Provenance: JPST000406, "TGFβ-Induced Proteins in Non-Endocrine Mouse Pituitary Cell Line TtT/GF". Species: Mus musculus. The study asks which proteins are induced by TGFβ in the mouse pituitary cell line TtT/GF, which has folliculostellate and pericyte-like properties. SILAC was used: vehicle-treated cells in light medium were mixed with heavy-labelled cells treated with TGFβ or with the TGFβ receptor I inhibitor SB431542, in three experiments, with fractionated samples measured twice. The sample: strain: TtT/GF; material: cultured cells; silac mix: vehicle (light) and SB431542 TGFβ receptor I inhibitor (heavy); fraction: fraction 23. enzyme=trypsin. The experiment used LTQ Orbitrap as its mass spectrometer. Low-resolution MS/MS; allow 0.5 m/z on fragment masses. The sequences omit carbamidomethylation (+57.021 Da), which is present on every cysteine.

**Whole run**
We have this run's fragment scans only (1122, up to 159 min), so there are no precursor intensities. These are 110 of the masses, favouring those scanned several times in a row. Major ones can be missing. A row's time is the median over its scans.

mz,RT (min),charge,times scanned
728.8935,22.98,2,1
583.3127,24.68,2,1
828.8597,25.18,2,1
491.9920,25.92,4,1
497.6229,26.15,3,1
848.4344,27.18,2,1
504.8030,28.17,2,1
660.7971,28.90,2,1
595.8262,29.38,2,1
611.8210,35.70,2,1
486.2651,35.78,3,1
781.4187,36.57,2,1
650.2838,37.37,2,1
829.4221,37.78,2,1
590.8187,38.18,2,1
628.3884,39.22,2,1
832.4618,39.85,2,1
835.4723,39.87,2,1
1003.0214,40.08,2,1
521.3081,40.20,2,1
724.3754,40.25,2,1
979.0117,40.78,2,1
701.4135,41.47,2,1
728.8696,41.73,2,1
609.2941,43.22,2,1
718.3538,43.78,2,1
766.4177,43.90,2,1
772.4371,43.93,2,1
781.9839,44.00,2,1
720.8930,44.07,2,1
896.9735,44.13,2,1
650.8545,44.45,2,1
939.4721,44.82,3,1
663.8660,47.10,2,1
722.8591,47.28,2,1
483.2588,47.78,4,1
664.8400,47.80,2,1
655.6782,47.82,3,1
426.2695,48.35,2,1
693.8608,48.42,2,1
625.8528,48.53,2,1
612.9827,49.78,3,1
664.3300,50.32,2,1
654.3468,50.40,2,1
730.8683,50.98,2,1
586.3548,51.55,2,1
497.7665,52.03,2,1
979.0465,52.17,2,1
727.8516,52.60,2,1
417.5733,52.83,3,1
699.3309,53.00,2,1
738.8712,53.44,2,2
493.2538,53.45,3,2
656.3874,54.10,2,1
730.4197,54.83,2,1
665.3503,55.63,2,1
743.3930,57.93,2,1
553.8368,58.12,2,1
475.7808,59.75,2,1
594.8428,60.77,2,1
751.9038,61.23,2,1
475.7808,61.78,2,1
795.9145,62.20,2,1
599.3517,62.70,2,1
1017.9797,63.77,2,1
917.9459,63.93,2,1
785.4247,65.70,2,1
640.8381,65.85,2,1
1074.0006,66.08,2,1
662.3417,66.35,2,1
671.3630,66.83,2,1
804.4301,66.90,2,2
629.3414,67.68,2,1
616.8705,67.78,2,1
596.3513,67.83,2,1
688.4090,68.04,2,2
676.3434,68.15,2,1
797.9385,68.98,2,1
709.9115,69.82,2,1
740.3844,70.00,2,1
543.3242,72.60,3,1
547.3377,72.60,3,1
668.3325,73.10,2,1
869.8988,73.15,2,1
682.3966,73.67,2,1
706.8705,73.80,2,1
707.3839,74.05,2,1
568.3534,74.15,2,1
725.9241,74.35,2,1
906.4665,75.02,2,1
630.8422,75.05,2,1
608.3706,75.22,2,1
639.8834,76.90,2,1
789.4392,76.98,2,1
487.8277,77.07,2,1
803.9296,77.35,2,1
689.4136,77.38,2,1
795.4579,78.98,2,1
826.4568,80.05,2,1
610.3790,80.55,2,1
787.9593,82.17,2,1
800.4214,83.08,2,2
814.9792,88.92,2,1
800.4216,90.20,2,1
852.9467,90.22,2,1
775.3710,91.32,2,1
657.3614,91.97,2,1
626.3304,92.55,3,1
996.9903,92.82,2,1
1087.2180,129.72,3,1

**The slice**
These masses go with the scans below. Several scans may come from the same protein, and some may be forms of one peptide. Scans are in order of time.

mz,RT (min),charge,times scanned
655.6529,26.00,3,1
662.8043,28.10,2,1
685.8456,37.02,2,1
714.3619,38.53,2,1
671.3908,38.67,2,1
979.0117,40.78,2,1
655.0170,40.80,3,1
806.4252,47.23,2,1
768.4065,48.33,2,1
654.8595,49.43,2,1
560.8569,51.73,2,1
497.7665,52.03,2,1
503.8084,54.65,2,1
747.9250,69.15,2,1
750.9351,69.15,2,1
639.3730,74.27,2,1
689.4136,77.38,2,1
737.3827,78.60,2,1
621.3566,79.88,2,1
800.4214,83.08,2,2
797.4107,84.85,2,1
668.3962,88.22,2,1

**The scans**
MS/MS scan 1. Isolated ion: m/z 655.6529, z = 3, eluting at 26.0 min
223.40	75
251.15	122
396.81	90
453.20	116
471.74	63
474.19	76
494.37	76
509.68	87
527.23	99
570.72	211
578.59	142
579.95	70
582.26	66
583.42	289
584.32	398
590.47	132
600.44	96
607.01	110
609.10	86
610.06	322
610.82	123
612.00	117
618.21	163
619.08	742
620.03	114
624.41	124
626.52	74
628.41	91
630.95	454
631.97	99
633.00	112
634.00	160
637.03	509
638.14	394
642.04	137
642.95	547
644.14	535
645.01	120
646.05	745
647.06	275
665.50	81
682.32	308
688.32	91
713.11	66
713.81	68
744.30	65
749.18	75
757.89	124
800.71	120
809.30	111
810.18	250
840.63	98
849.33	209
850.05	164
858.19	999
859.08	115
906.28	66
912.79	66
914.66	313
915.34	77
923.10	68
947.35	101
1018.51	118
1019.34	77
Assignments: 251.15 is b2, 453.20 is b8^2, 474.19 is y8^2, 494.37 is y4, 509.68 is b9^2, 578.59 is b10^2, 610.06 is y16^3, 682.32 is y6, 800.71 is b14^2 or y14^2, 810.18 is y7, 858.19 is y15^2, 914.66 is y16^2, 947.35 is y8, 1018.51 is b9, 1019.34 is b9 isotope
Suggested sequence: HLNSHMNALHQGMQANR[Label:13C(6)] - high
Protein: Glucose-6-phosphate 1-dehydrogenase X (G6pdx, Q00612)

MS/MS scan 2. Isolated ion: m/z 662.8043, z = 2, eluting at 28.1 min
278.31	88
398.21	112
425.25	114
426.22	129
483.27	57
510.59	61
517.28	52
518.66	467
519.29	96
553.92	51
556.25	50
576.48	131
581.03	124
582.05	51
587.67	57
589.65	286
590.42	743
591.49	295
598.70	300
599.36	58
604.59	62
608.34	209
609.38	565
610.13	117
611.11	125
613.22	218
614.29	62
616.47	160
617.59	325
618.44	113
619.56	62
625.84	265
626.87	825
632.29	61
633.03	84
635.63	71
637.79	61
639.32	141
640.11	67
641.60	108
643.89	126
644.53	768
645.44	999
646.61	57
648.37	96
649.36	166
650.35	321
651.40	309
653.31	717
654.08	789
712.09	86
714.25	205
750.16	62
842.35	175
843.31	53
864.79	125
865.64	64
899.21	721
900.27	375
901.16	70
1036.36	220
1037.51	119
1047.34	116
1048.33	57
Assignments: 425.25 is y3, 518.66 is y9^2, 556.25 is y4, 598.70 is y10^2, 611.11 is b6, 613.22 is y5, 614.29 is y5 isotope, 654.08 is precursor-H2O^2, 712.09 is b7, 714.25 is y6, 842.35 is y7, 843.31 is y7 isotope, 899.21 is y8, 1036.36 is y9, 1037.51 is y9 isotope, 1047.34 is b10, 1048.33 is b10 isotope
Suggested sequence: GACHGQTGMFPR[Label:13C(6)] - high
Protein: Growth factor receptor-bound protein 2 (Grb2, Q60631)

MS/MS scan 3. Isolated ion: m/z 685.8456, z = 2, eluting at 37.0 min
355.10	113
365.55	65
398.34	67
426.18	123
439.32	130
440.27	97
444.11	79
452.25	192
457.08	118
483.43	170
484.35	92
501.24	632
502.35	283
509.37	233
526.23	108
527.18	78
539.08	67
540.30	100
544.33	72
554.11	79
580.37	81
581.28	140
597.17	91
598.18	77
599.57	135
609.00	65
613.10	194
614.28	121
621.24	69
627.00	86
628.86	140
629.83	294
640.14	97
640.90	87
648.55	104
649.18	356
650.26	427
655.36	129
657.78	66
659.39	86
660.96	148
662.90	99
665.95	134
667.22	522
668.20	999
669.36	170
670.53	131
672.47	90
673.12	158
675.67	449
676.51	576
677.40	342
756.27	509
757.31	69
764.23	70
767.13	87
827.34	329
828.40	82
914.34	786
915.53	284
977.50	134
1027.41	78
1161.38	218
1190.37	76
Assignments: 439.32 is b5-H2O, 452.25 is y4, 457.08 is b5, 509.37 is y5, 526.23 is b6-H2O, 544.33 is b6, 597.17 is b7-H2O, 650.26 is y13^2, 676.51 is precursor-H2O^2, 756.27 is y7, 757.31 is y7 isotope, 827.34 is y8, 828.40 is y8 isotope, 914.34 is y9, 915.53 is y9 isotope, 1027.41 is y10, 1190.37 is b13
Suggested sequence: ATGNLSASCGSALR[Label:13C(6)] - high
Protein: RUN and FYVE domain-containing protein 1 (Rufy1, Q8BIJ7)

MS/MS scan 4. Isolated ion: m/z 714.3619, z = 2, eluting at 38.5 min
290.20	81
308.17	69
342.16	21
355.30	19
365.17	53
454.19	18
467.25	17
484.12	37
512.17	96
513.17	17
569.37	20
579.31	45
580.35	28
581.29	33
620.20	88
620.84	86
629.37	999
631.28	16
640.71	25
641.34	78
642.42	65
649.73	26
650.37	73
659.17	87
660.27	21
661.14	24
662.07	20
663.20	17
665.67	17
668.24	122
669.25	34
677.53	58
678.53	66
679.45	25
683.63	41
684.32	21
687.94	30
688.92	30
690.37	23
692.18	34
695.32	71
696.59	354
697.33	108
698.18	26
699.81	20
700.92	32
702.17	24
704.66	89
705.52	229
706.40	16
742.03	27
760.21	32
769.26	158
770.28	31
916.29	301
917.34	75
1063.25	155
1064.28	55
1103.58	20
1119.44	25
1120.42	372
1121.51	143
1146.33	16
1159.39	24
Assignments: 308.17 is b3, 365.17 is b4, 467.25 is y4, 484.12 is a5, 512.17 is b5, 513.17 is b5 isotope, 581.29 is y5, 620.20 is y11-H2O^2, 629.37 is y11^2, 641.34 is b6-H2O, 659.17 is b6, 660.27 is b6 isotope, 668.24 is y6, 669.25 is y6 isotope, 705.52 is precursor-H2O^2, 760.21 is b7, 769.26 is y7, 770.28 is y7 isotope, 916.29 is y8, 917.34 is y8 isotope, 1063.25 is y9, 1064.28 is y9 isotope, 1120.42 is y10, 1121.51 is y10 isotope
Suggested sequence: AVHGFFTSNNATR[Label:13C(6)] - high
Protein: 26S proteasome non-ATPase regulatory subunit 3 (Psmd3, P14685)

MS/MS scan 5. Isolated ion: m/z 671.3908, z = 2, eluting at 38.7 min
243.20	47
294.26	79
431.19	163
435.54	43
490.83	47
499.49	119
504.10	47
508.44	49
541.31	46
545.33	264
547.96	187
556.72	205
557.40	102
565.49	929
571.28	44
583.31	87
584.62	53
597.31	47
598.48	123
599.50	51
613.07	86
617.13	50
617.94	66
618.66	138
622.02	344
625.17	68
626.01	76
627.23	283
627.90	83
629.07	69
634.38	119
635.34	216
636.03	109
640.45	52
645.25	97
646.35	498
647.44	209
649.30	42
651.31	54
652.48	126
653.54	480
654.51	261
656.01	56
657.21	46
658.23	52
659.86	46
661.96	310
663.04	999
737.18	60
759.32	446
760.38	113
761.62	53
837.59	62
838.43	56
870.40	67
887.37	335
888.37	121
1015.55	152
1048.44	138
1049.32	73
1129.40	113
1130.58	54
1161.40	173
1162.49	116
Assignments: 294.26 is y2, 431.19 is y3, 508.44 is y8^2, 545.33 is y4, 565.49 is y9^2, 583.31 is b5, 622.02 is y10^2, 646.35 is y5, 647.44 is y5 isotope, 661.96 is precursor-H2O^2, 759.32 is y6, 760.38 is y6 isotope, 870.40 is y7-NH3, 887.37 is y7, 888.37 is y7 isotope, 1015.55 is y8, 1048.44 is b9, 1049.32 is b9 isotope, 1129.40 is y9, 1130.58 is y9 isotope, 1161.40 is b10, 1162.49 is b10 isotope
Suggested sequence: VLNQQLTNHIR[Label:13C(6)] - high
Protein: Dynamin-1 (Dnm1, P39053) (or a close relative)

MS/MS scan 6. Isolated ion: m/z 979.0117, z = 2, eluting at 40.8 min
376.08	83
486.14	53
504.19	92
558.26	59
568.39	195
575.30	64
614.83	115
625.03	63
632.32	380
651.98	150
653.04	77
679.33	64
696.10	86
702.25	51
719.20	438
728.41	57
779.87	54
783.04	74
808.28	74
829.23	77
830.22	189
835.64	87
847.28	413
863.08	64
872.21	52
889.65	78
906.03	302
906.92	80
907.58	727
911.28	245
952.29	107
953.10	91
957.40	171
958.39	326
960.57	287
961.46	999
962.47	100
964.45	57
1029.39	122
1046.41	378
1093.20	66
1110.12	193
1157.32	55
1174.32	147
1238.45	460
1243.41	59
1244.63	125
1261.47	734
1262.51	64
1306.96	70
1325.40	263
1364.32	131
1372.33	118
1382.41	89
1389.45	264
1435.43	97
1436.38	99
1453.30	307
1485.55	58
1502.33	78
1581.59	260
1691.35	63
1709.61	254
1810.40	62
Assignments: 376.08 is y3, 486.14 is y4-H2O, 504.19 is y4, 558.26 is y5-NH3, 568.39 is b6, 575.30 is y5, 632.32 is y6, 679.33 is b7-NH3, 696.10 is b7, 702.25 is y7-NH3, 719.20 is y7, 783.04 is b8, 808.28 is y15^2, 829.23 is y8-H2O, 830.22 is y8-NH3, 847.28 is y8, 872.21 is y16^2, 907.58 is y17^2, 911.28 is b9, 957.40 is y9-H2O, 964.45 is b10-H2O, 1029.39 is y10-NH3, 1046.41 is y10, 1093.20 is b11-NH3, 1157.32 is y11-NH3, 1174.32 is y11, 1238.45 is b12, 1243.41 is y12-H2O, 1261.47 is y12, 1262.51 is y12 isotope, 1325.40 is b13, 1364.32 is b14-H2O, 1372.33 is y13-NH3, 1382.41 is b14, 1389.45 is y13, 1435.43 is b15-H2O, 1436.38 is b15-NH3, 1453.30 is b15, 1485.55 is y14-NH3, 1581.59 is b16, 1709.61 is b17
Suggested sequence: AAAQLLQSQAQQSGAQQTK - high
Protein: Septin-11 (Septin11, Q8C1B7)

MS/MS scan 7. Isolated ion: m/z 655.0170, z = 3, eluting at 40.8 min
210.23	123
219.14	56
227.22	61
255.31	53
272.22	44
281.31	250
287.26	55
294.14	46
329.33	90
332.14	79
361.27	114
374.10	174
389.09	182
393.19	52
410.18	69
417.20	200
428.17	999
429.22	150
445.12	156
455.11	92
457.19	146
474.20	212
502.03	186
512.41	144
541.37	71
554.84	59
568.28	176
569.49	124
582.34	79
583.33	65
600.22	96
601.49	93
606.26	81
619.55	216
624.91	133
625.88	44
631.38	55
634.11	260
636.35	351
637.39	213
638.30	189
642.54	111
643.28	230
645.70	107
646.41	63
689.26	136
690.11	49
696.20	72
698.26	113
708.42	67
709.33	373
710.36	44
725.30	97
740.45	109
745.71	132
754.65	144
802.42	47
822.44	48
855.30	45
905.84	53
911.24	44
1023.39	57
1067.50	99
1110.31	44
Assignments: 455.11 is b5, 568.28 is b6, 698.26 is y13^2, 708.42 is y7-NH3, 725.30 is y7, 802.42 is y15-H2O^2
Suggested sequence: AAAQLLQSQAQQSGAQQTK[Label:13C(6)] - medium
Protein: Septin-11 (Septin11, Q8C1B7), if the peptide is right

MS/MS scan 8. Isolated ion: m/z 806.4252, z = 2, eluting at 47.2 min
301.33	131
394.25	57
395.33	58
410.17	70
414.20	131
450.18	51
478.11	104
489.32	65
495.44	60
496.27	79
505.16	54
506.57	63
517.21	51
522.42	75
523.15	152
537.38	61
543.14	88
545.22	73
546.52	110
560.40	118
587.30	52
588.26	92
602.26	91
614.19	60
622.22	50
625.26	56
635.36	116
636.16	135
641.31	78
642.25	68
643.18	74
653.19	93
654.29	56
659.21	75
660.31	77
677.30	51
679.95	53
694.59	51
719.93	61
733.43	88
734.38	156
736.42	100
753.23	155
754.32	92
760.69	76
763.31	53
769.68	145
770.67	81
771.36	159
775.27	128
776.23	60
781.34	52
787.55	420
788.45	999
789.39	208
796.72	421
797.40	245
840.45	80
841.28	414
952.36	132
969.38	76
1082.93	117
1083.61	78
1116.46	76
Assignments: 496.27 is y4, 771.36 is b8, 797.40 is precursor-H2O^2, 840.45 is a9, 841.28 is y7, 952.36 is b10-NH3 or y8-NH3, 1083.61 is y9, 1116.46 is b11
Suggested sequence: LGTSGLNQPTFQQSK[Label:13C(6)] - low
Protein: CCR4-NOT transcription complex subunit 1 (Cnot1, Q6ZQ08), if the peptide is right

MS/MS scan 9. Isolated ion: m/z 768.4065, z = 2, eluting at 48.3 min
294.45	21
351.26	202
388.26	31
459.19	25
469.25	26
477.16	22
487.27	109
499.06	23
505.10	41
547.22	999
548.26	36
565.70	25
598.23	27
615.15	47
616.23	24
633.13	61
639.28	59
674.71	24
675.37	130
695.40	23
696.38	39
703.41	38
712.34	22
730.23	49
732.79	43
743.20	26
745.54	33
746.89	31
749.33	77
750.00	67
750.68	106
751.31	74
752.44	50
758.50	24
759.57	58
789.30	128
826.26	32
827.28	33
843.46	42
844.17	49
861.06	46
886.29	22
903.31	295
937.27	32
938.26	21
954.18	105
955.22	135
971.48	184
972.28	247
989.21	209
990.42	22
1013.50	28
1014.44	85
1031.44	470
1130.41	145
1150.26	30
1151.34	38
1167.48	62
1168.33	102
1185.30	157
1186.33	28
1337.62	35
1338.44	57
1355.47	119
Assignments: 351.26 is y3, 477.16 is a6, 505.10 is b6, 547.22 is y5, 548.26 is y5 isotope, 565.70 is y10^2, 615.15 is b7-H2O, 633.13 is b7, 639.28 is y11^2, 675.37 is y6, 730.23 is b8-NH3, 789.30 is y7, 844.17 is b9-NH3, 886.29 is y8-NH3, 903.31 is y8, 972.28 is b10-NH3, 989.21 is b10, 1014.44 is y9-NH3, 1031.44 is y9, 1130.41 is y10, 1167.48 is b12-H2O, 1168.33 is b12-NH3, 1185.30 is b12, 1186.33 is b12 isotope, 1337.62 is b14-H2O, 1338.44 is b14-NH3, 1355.47 is b14
Suggested sequence: GGGSFVQNNQPVGLR[Label:13C(6)] - high
Protein: Kinesin-1 heavy chain (Kif5b, Q61768)

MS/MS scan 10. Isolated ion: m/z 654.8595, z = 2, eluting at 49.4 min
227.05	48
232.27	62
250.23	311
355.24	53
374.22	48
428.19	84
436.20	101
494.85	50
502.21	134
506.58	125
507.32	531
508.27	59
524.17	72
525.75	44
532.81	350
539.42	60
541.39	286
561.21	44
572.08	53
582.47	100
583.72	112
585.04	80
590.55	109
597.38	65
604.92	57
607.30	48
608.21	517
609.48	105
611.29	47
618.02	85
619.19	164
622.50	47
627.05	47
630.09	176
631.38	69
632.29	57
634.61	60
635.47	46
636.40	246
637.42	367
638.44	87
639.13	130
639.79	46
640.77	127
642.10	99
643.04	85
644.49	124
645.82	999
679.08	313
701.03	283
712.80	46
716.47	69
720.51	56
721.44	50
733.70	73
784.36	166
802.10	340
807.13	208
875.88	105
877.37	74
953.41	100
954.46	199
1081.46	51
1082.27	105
Assignments: 227.05 is b2, 250.23 is y2, 502.21 is b4, 507.32 is y4, 508.27 is y4 isotope, 608.21 is y5, 630.09 is b5, 645.82 is precursor-H2O^2, 679.08 is y6, 701.03 is b6, 802.10 is b7, 807.13 is y7, 954.46 is y8, 1082.27 is y9
Suggested sequence: IIQFQATPCPK[Label:13C(6)] - high
Protein: Recombining binding protein suppressor of hairless (Rbpj, P31266)

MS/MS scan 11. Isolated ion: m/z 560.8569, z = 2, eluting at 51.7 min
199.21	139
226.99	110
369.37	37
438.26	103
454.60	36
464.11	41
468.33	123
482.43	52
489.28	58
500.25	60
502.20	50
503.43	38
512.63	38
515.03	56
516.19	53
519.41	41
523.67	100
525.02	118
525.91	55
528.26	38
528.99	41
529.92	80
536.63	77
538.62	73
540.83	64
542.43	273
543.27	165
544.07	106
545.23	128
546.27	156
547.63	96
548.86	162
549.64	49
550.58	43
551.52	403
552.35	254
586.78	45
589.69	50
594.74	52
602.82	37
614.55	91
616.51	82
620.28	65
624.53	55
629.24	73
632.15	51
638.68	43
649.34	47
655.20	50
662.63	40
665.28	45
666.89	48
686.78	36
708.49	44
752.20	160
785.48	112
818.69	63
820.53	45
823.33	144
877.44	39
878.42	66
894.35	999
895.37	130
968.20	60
Assignments: 199.21 is a2, 226.99 is b2, 438.26 is y4, 620.28 is y6-H2O, 665.28 is b7-H2O, 752.20 is y7, 823.33 is y8, 877.44 is y9-NH3, 894.35 is y9, 895.37 is y9 isotope
Suggested sequence: IIAANSITLAK[Label:13C(6)] - high
Protein: Inositol monophosphatase 1 (Impa1, O55023)

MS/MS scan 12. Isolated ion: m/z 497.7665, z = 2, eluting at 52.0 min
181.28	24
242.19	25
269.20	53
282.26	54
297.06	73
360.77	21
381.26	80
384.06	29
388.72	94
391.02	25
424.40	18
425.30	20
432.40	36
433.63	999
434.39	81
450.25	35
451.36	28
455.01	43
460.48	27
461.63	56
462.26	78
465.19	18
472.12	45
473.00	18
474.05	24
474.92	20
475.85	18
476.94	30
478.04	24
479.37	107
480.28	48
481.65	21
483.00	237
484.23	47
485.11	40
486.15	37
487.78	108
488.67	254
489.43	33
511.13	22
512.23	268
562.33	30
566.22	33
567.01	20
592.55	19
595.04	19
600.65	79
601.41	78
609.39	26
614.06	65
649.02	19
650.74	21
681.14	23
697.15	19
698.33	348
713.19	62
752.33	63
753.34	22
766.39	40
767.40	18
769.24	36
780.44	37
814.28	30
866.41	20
Assignments: 282.26 is y2, 297.06 is b4, 381.26 is y3, 433.63 is y7^2, 465.19 is b5-H2O, 483.00 is b5, 488.67 is precursor-H2O^2, 512.23 is y4, 614.06 is b6, 698.33 is y5, 713.19 is b7, 752.33 is y6-NH3, 753.34 is y6-NH3 isotope, 769.24 is y6, 814.28 is b8, 866.41 is y7
Suggested sequence: AGPAWMVTR[Label:13C(6)] - high
Protein: Microtubule-associated protein 6 (Map6, Q7TSJ2)

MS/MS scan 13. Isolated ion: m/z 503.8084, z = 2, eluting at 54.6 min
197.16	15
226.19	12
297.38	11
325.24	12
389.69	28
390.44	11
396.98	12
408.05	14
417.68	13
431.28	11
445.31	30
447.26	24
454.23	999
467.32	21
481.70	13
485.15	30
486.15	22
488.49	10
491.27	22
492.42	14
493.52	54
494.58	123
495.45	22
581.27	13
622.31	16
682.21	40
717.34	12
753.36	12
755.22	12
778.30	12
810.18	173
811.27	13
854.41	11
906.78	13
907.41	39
Assignments: 445.31 is y9-H2O^2, 454.23 is y9^2, 494.58 is precursor-H2O^2, 682.21 is y6, 810.18 is y8, 811.27 is y8 isotope, 907.41 is y9
Suggested sequence: VPGATMLLAK[Label:13C(6)] - high
Protein: Methylmalonate-semialdehyde/malonate-semialdehyde dehydrogenase [acylating], mitochondrial (Aldh6a1, Q9EQ20)

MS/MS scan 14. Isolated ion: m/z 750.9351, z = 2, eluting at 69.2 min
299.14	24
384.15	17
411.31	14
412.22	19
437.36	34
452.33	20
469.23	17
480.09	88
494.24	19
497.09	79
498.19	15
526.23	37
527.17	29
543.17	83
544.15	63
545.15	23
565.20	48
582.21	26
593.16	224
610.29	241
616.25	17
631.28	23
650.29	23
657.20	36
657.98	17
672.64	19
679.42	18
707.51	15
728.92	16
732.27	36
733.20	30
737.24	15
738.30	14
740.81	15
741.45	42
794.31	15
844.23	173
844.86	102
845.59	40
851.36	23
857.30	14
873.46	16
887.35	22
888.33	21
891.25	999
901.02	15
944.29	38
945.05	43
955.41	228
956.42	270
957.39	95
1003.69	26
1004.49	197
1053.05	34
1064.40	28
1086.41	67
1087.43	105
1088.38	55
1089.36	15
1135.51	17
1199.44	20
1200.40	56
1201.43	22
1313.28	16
Assignments: 480.09 is b5-NH3, 497.09 is b5, 498.19 is b5 isotope, 582.21 is a6, 593.16 is y6 or b6-NH3, 610.29 is b6, 650.29 is y7, 851.36 is b9, 891.25 is y10, 1004.49 is y11, 1064.40 is b12
Suggested sequence: GVINIIPGSGGVAGQR[Label:13C(6)] - high
Protein: Mitochondrial 10-formyltetrahydrofolate dehydrogenase (Aldh1l2, Q8K009)

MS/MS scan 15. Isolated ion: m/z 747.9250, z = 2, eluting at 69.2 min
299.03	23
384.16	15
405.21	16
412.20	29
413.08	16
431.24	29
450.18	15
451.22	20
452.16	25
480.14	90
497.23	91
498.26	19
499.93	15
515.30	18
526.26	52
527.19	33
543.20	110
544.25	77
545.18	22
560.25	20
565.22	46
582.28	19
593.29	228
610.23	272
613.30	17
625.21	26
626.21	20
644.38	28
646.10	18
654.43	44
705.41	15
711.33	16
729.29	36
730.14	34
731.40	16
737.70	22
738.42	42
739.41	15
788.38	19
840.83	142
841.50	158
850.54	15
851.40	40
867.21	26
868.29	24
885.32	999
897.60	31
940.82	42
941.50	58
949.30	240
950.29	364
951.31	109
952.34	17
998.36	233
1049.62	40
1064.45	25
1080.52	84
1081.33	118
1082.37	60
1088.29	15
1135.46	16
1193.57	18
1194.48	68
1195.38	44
Compared with scan 14, the neutral mass is about 6.02 Da lighter. Shared peaks include that scan's b5, b6, b9 and b12. Moved by the same mass: that scan's y7 to 644.38, y10 to 885.32, y11 to 998.36.
Assignments: 431.24 is y4, 480.14 is b5-NH3, 497.23 is b5, 498.26 is b5 isotope, 593.29 is b6-NH3, 610.23 is b6, 644.38 is y7, 851.40 is b9, 867.21 is y10-H2O, 885.32 is y10, 998.36 is y11, 1064.45 is b12
Suggested sequence: GVINIIPGSGGVAGQR - high
Protein: Mitochondrial 10-formyltetrahydrofolate dehydrogenase (Aldh1l2, Q8K009)

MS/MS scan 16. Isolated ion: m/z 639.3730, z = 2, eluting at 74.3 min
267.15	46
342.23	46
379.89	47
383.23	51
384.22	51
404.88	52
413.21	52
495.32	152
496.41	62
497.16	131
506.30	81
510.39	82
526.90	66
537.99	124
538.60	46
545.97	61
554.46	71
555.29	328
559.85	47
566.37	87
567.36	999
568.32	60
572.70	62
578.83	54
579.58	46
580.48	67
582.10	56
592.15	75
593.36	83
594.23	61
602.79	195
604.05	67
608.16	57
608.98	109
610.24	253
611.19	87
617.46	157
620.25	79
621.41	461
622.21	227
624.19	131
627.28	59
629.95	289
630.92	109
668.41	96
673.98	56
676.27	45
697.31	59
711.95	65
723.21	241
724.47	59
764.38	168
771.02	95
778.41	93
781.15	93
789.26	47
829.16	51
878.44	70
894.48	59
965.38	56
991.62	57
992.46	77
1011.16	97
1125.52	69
Assignments: 267.15 is y2, 384.22 is b5, 497.16 is b6, 537.99 is y4-NH3, 555.29 is y4, 592.15 is b7-H2O, 610.24 is b7, 611.19 is b7 isotope, 668.41 is y5, 723.21 is b8, 781.15 is y6, 894.48 is y7, 965.38 is y8, 1125.52 is b11
Suggested sequence: GLAAALLLCQNK[Label:13C(6)] - high
Protein: U4/U6.U5 tri-snRNP-associated protein 1 (Sart1, Q9Z315)

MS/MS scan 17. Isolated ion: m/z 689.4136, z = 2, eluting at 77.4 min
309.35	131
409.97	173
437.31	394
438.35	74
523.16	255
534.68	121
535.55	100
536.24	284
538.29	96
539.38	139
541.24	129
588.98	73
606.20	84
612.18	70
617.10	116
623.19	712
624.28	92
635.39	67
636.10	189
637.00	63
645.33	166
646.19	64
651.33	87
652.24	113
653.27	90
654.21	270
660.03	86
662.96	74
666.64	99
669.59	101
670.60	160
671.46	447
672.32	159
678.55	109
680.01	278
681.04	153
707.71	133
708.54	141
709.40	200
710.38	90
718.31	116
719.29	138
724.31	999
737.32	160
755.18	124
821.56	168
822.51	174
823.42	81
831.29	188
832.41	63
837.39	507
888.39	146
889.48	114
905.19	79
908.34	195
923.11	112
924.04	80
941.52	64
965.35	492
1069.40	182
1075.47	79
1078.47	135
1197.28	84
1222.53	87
Assignments: 437.31 is y3, 438.35 is y3 isotope, 523.16 is b6-H2O, 536.24 is y4, 541.24 is b6, 606.20 is y5-NH3, 623.19 is y5, 624.28 is y5 isotope, 654.21 is b7, 724.31 is y6, 737.32 is b8-H2O, 755.18 is b8, 837.39 is y7, 908.34 is y8, 941.52 is b10, 965.35 is y9, 1069.40 is b11, 1078.47 is y10
Suggested sequence: LSVLGAITSVQQR[Label:13C(6)] - high
Protein: Eukaryotic peptide chain release factor subunit 1 (Etf1, Q8BWY3)

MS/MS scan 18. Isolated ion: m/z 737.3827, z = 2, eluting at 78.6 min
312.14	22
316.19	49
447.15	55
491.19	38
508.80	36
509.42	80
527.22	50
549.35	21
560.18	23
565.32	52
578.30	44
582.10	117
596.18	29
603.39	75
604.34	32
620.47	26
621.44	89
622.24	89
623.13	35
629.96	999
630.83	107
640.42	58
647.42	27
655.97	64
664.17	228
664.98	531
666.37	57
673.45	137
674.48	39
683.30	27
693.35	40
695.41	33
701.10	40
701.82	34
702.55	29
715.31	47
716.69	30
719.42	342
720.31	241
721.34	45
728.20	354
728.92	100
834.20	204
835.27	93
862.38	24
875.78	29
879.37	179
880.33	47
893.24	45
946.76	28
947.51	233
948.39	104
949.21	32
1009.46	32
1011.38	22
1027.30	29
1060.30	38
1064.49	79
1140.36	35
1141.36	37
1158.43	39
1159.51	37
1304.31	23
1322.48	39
Assignments: 316.19 is y2, 447.15 is y3, 527.22 is b6, 560.18 is y4, 622.24 is b7-H2O, 623.13 is b7-H2O isotope, 629.96 is y10^2, 640.42 is b7, 673.45 is y11^2, 728.20 is precursor-H2O^2, 834.20 is y6, 835.27 is y6 isotope, 947.51 is y7, 948.39 is y7 isotope, 1009.46 is b10-H2O, 1158.43 is b11
Suggested sequence: AGSPTLLNCLMYK[Label:13C(6)] - high
Protein: Dolichyl-diphosphooligosaccharide--protein glycosyltransferase subunit STT3B (Stt3b, Q3TDQ1)

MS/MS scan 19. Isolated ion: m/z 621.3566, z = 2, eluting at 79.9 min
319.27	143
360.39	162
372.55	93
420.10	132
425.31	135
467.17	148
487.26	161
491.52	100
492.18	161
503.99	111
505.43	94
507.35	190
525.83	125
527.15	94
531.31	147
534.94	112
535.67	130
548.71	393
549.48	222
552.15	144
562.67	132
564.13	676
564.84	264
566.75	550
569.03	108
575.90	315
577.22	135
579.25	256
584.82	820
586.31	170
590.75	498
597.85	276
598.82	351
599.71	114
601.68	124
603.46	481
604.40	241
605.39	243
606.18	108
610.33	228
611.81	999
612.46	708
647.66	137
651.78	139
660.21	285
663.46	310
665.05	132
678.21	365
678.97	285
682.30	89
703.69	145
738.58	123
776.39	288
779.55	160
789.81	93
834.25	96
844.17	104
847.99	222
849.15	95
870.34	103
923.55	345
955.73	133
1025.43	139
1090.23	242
Assignments: 507.35 is y4, 564.13 is y5, 579.25 is b5, 612.46 is precursor-H2O^2, 660.21 is b6-H2O, 663.46 is y6, 678.21 is b6, 776.39 is y7, 923.55 is y8
Suggested sequence: GCTFLVGLIQK[Label:13C(6)] - high
Protein: Calpain-2 catalytic subunit (Capn2, O08529)

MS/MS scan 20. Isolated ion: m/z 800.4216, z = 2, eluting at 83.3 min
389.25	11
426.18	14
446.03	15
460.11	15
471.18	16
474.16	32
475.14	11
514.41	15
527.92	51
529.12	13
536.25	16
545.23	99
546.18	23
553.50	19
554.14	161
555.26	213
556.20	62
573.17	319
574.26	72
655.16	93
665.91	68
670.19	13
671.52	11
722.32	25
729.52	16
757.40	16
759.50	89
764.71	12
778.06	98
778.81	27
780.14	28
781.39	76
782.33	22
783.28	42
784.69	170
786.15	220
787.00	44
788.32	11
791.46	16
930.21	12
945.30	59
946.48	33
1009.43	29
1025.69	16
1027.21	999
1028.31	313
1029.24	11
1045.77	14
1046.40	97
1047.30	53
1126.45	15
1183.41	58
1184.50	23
Assignments: 474.16 is b5, 475.14 is b5 isotope, 545.23 is a6, 554.14 is y5, 555.26 is b6-H2O, 573.17 is b6, 574.26 is b6 isotope, 655.16 is y6, 665.91 is y13^2, 722.32 is y14^2, 945.30 is b10, 946.48 is b10 isotope, 1009.43 is y10-H2O, 1027.21 is y10, 1028.31 is y10 isotope, 1046.40 is b11, 1047.30 is b11 isotope, 1183.41 is y12, 1184.50 is y12 isotope
Suggested sequence: GVLFGVPGAFTPGCSK[Label:13C(6)] - high
Protein: Peroxiredoxin-5, mitochondrial (Prdx5, P99029)

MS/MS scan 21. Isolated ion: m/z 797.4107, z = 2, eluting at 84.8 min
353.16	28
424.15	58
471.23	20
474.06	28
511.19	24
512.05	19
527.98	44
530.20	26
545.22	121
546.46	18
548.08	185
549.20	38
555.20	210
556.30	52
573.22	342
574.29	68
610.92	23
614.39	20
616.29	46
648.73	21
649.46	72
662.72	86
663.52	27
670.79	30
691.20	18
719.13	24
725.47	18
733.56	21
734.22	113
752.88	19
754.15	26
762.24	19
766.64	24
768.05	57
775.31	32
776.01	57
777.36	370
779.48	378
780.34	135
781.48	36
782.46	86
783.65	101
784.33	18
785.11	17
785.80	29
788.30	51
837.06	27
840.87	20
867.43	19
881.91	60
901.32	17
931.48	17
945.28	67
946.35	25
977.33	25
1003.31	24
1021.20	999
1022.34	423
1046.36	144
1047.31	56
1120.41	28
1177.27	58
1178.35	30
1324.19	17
Compared with scan 20, this peptide measures about 6.02 Da lighter. Shared peaks include that scan's b5, b6, b10 and b11. Shifted by that mass, divided by the ion's charge: that scan's y5 to 548.08, y10 to 1021.20, y12 to 1177.27, y13^2 to 662.72.
Assignments: 474.06 is b5, 511.19 is y10^2, 530.20 is y5-H2O, 545.22 is a6, 548.08 is y5, 549.20 is y5 isotope, 555.20 is b6-H2O, 556.30 is b6-H2O isotope, 573.22 is b6, 574.29 is b6 isotope, 662.72 is y13^2, 788.30 is precursor-H2O^2, 945.28 is b10, 946.35 is b10 isotope, 1003.31 is y10-H2O, 1021.20 is y10, 1022.34 is y10 isotope, 1046.36 is b11, 1047.31 is b11 isotope, 1120.41 is y11, 1177.27 is y12, 1178.35 is y12 isotope
Suggested sequence: GVLFGVPGAFTPGCSK - high
Protein: Peroxiredoxin-5, mitochondrial (Prdx5, P99029)

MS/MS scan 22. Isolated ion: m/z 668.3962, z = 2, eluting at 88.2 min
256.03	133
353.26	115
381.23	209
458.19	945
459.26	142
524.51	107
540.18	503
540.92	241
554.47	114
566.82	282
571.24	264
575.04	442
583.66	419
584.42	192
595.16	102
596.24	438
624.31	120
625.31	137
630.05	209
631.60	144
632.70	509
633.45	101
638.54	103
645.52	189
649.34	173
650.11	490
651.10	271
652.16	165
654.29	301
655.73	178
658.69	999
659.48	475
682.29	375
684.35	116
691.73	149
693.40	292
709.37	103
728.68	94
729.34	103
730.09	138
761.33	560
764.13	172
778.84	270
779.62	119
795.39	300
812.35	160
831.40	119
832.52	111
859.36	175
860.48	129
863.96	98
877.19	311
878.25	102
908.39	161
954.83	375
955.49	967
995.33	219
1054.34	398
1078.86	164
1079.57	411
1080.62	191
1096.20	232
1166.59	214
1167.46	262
Assignments: 353.26 is a4, 381.23 is b4, 540.92 is b5, 632.70 is y11^2, 654.29 is b6, 682.29 is y6, 795.39 is y7, 955.49 is y8, 1054.34 is y9, 1167.46 is y10
Suggested sequence: APLVCLPVFVSK[Label:13C(6)] - high
Protein: Ester hydrolase C11orf54 homolog (Q91V76)

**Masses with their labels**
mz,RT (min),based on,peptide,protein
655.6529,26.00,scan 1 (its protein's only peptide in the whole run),HLNSHMNALHQGMQANR[Label:13C(6)],G6pdx (rests on one peptide)
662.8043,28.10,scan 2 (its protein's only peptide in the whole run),GACHGQTGMFPR[Label:13C(6)],Grb2 (rests on one peptide)
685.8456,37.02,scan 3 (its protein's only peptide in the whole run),ATGNLSASCGSALR[Label:13C(6)],Rufy1 (rests on one peptide)
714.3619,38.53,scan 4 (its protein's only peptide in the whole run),AVHGFFTSNNATR[Label:13C(6)],Psmd3 (rests on one peptide)
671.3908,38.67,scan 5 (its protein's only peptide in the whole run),VLNQQLTNHIR[Label:13C(6)],Dnm1 (or a close relative) (rests on one peptide)
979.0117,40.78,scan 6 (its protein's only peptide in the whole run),AAAQLLQSQAQQSGAQQTK,Septin11 (rests on one peptide)
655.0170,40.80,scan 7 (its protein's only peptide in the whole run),AAAQLLQSQAQQSGAQQTK[Label:13C(6)] (uncertain),"Septin11, if the peptide is right (rests on one peptide)"
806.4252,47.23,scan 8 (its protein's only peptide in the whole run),LGTSGLNQPTFQQSK[Label:13C(6)] (only a guess),"Cnot1, if the peptide is right (rests on one peptide)"
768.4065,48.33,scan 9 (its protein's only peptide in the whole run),GGGSFVQNNQPVGLR[Label:13C(6)],Kif5b (rests on one peptide)
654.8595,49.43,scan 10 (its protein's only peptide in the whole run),IIQFQATPCPK[Label:13C(6)],Rbpj (rests on one peptide)
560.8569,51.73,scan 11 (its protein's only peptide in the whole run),IIAANSITLAK[Label:13C(6)],Impa1 (rests on one peptide)
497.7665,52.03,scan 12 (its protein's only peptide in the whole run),AGPAWMVTR[Label:13C(6)],Map6 (rests on one peptide)
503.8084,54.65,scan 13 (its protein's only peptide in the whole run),VPGATMLLAK[Label:13C(6)],Aldh6a1 (rests on one peptide)
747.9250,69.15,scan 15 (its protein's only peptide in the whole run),GVINIIPGSGGVAGQR,Aldh1l2 (rests on one peptide)
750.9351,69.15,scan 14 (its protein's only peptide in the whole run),GVINIIPGSGGVAGQR[Label:13C(6)],Aldh1l2 (rests on one peptide)
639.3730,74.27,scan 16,GLAAALLLCQNK[Label:13C(6)],Sart1
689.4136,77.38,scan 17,LSVLGAITSVQQR[Label:13C(6)],Etf1
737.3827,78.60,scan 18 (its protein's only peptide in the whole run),AGSPTLLNCLMYK[Label:13C(6)],Stt3b (rests on one peptide)
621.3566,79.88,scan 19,GCTFLVGLIQK[Label:13C(6)],Capn2
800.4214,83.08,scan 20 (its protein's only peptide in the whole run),GVLFGVPGAFTPGCSK[Label:13C(6)],Prdx5 (rests on one peptide)
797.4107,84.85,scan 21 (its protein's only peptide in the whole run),GVLFGVPGAFTPGCSK,Prdx5 (rests on one peptide)
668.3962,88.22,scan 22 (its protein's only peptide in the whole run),APLVCLPVFVSK[Label:13C(6)],Ester hydrolase C11orf54 homolog (Q91V76) (rests on one peptide)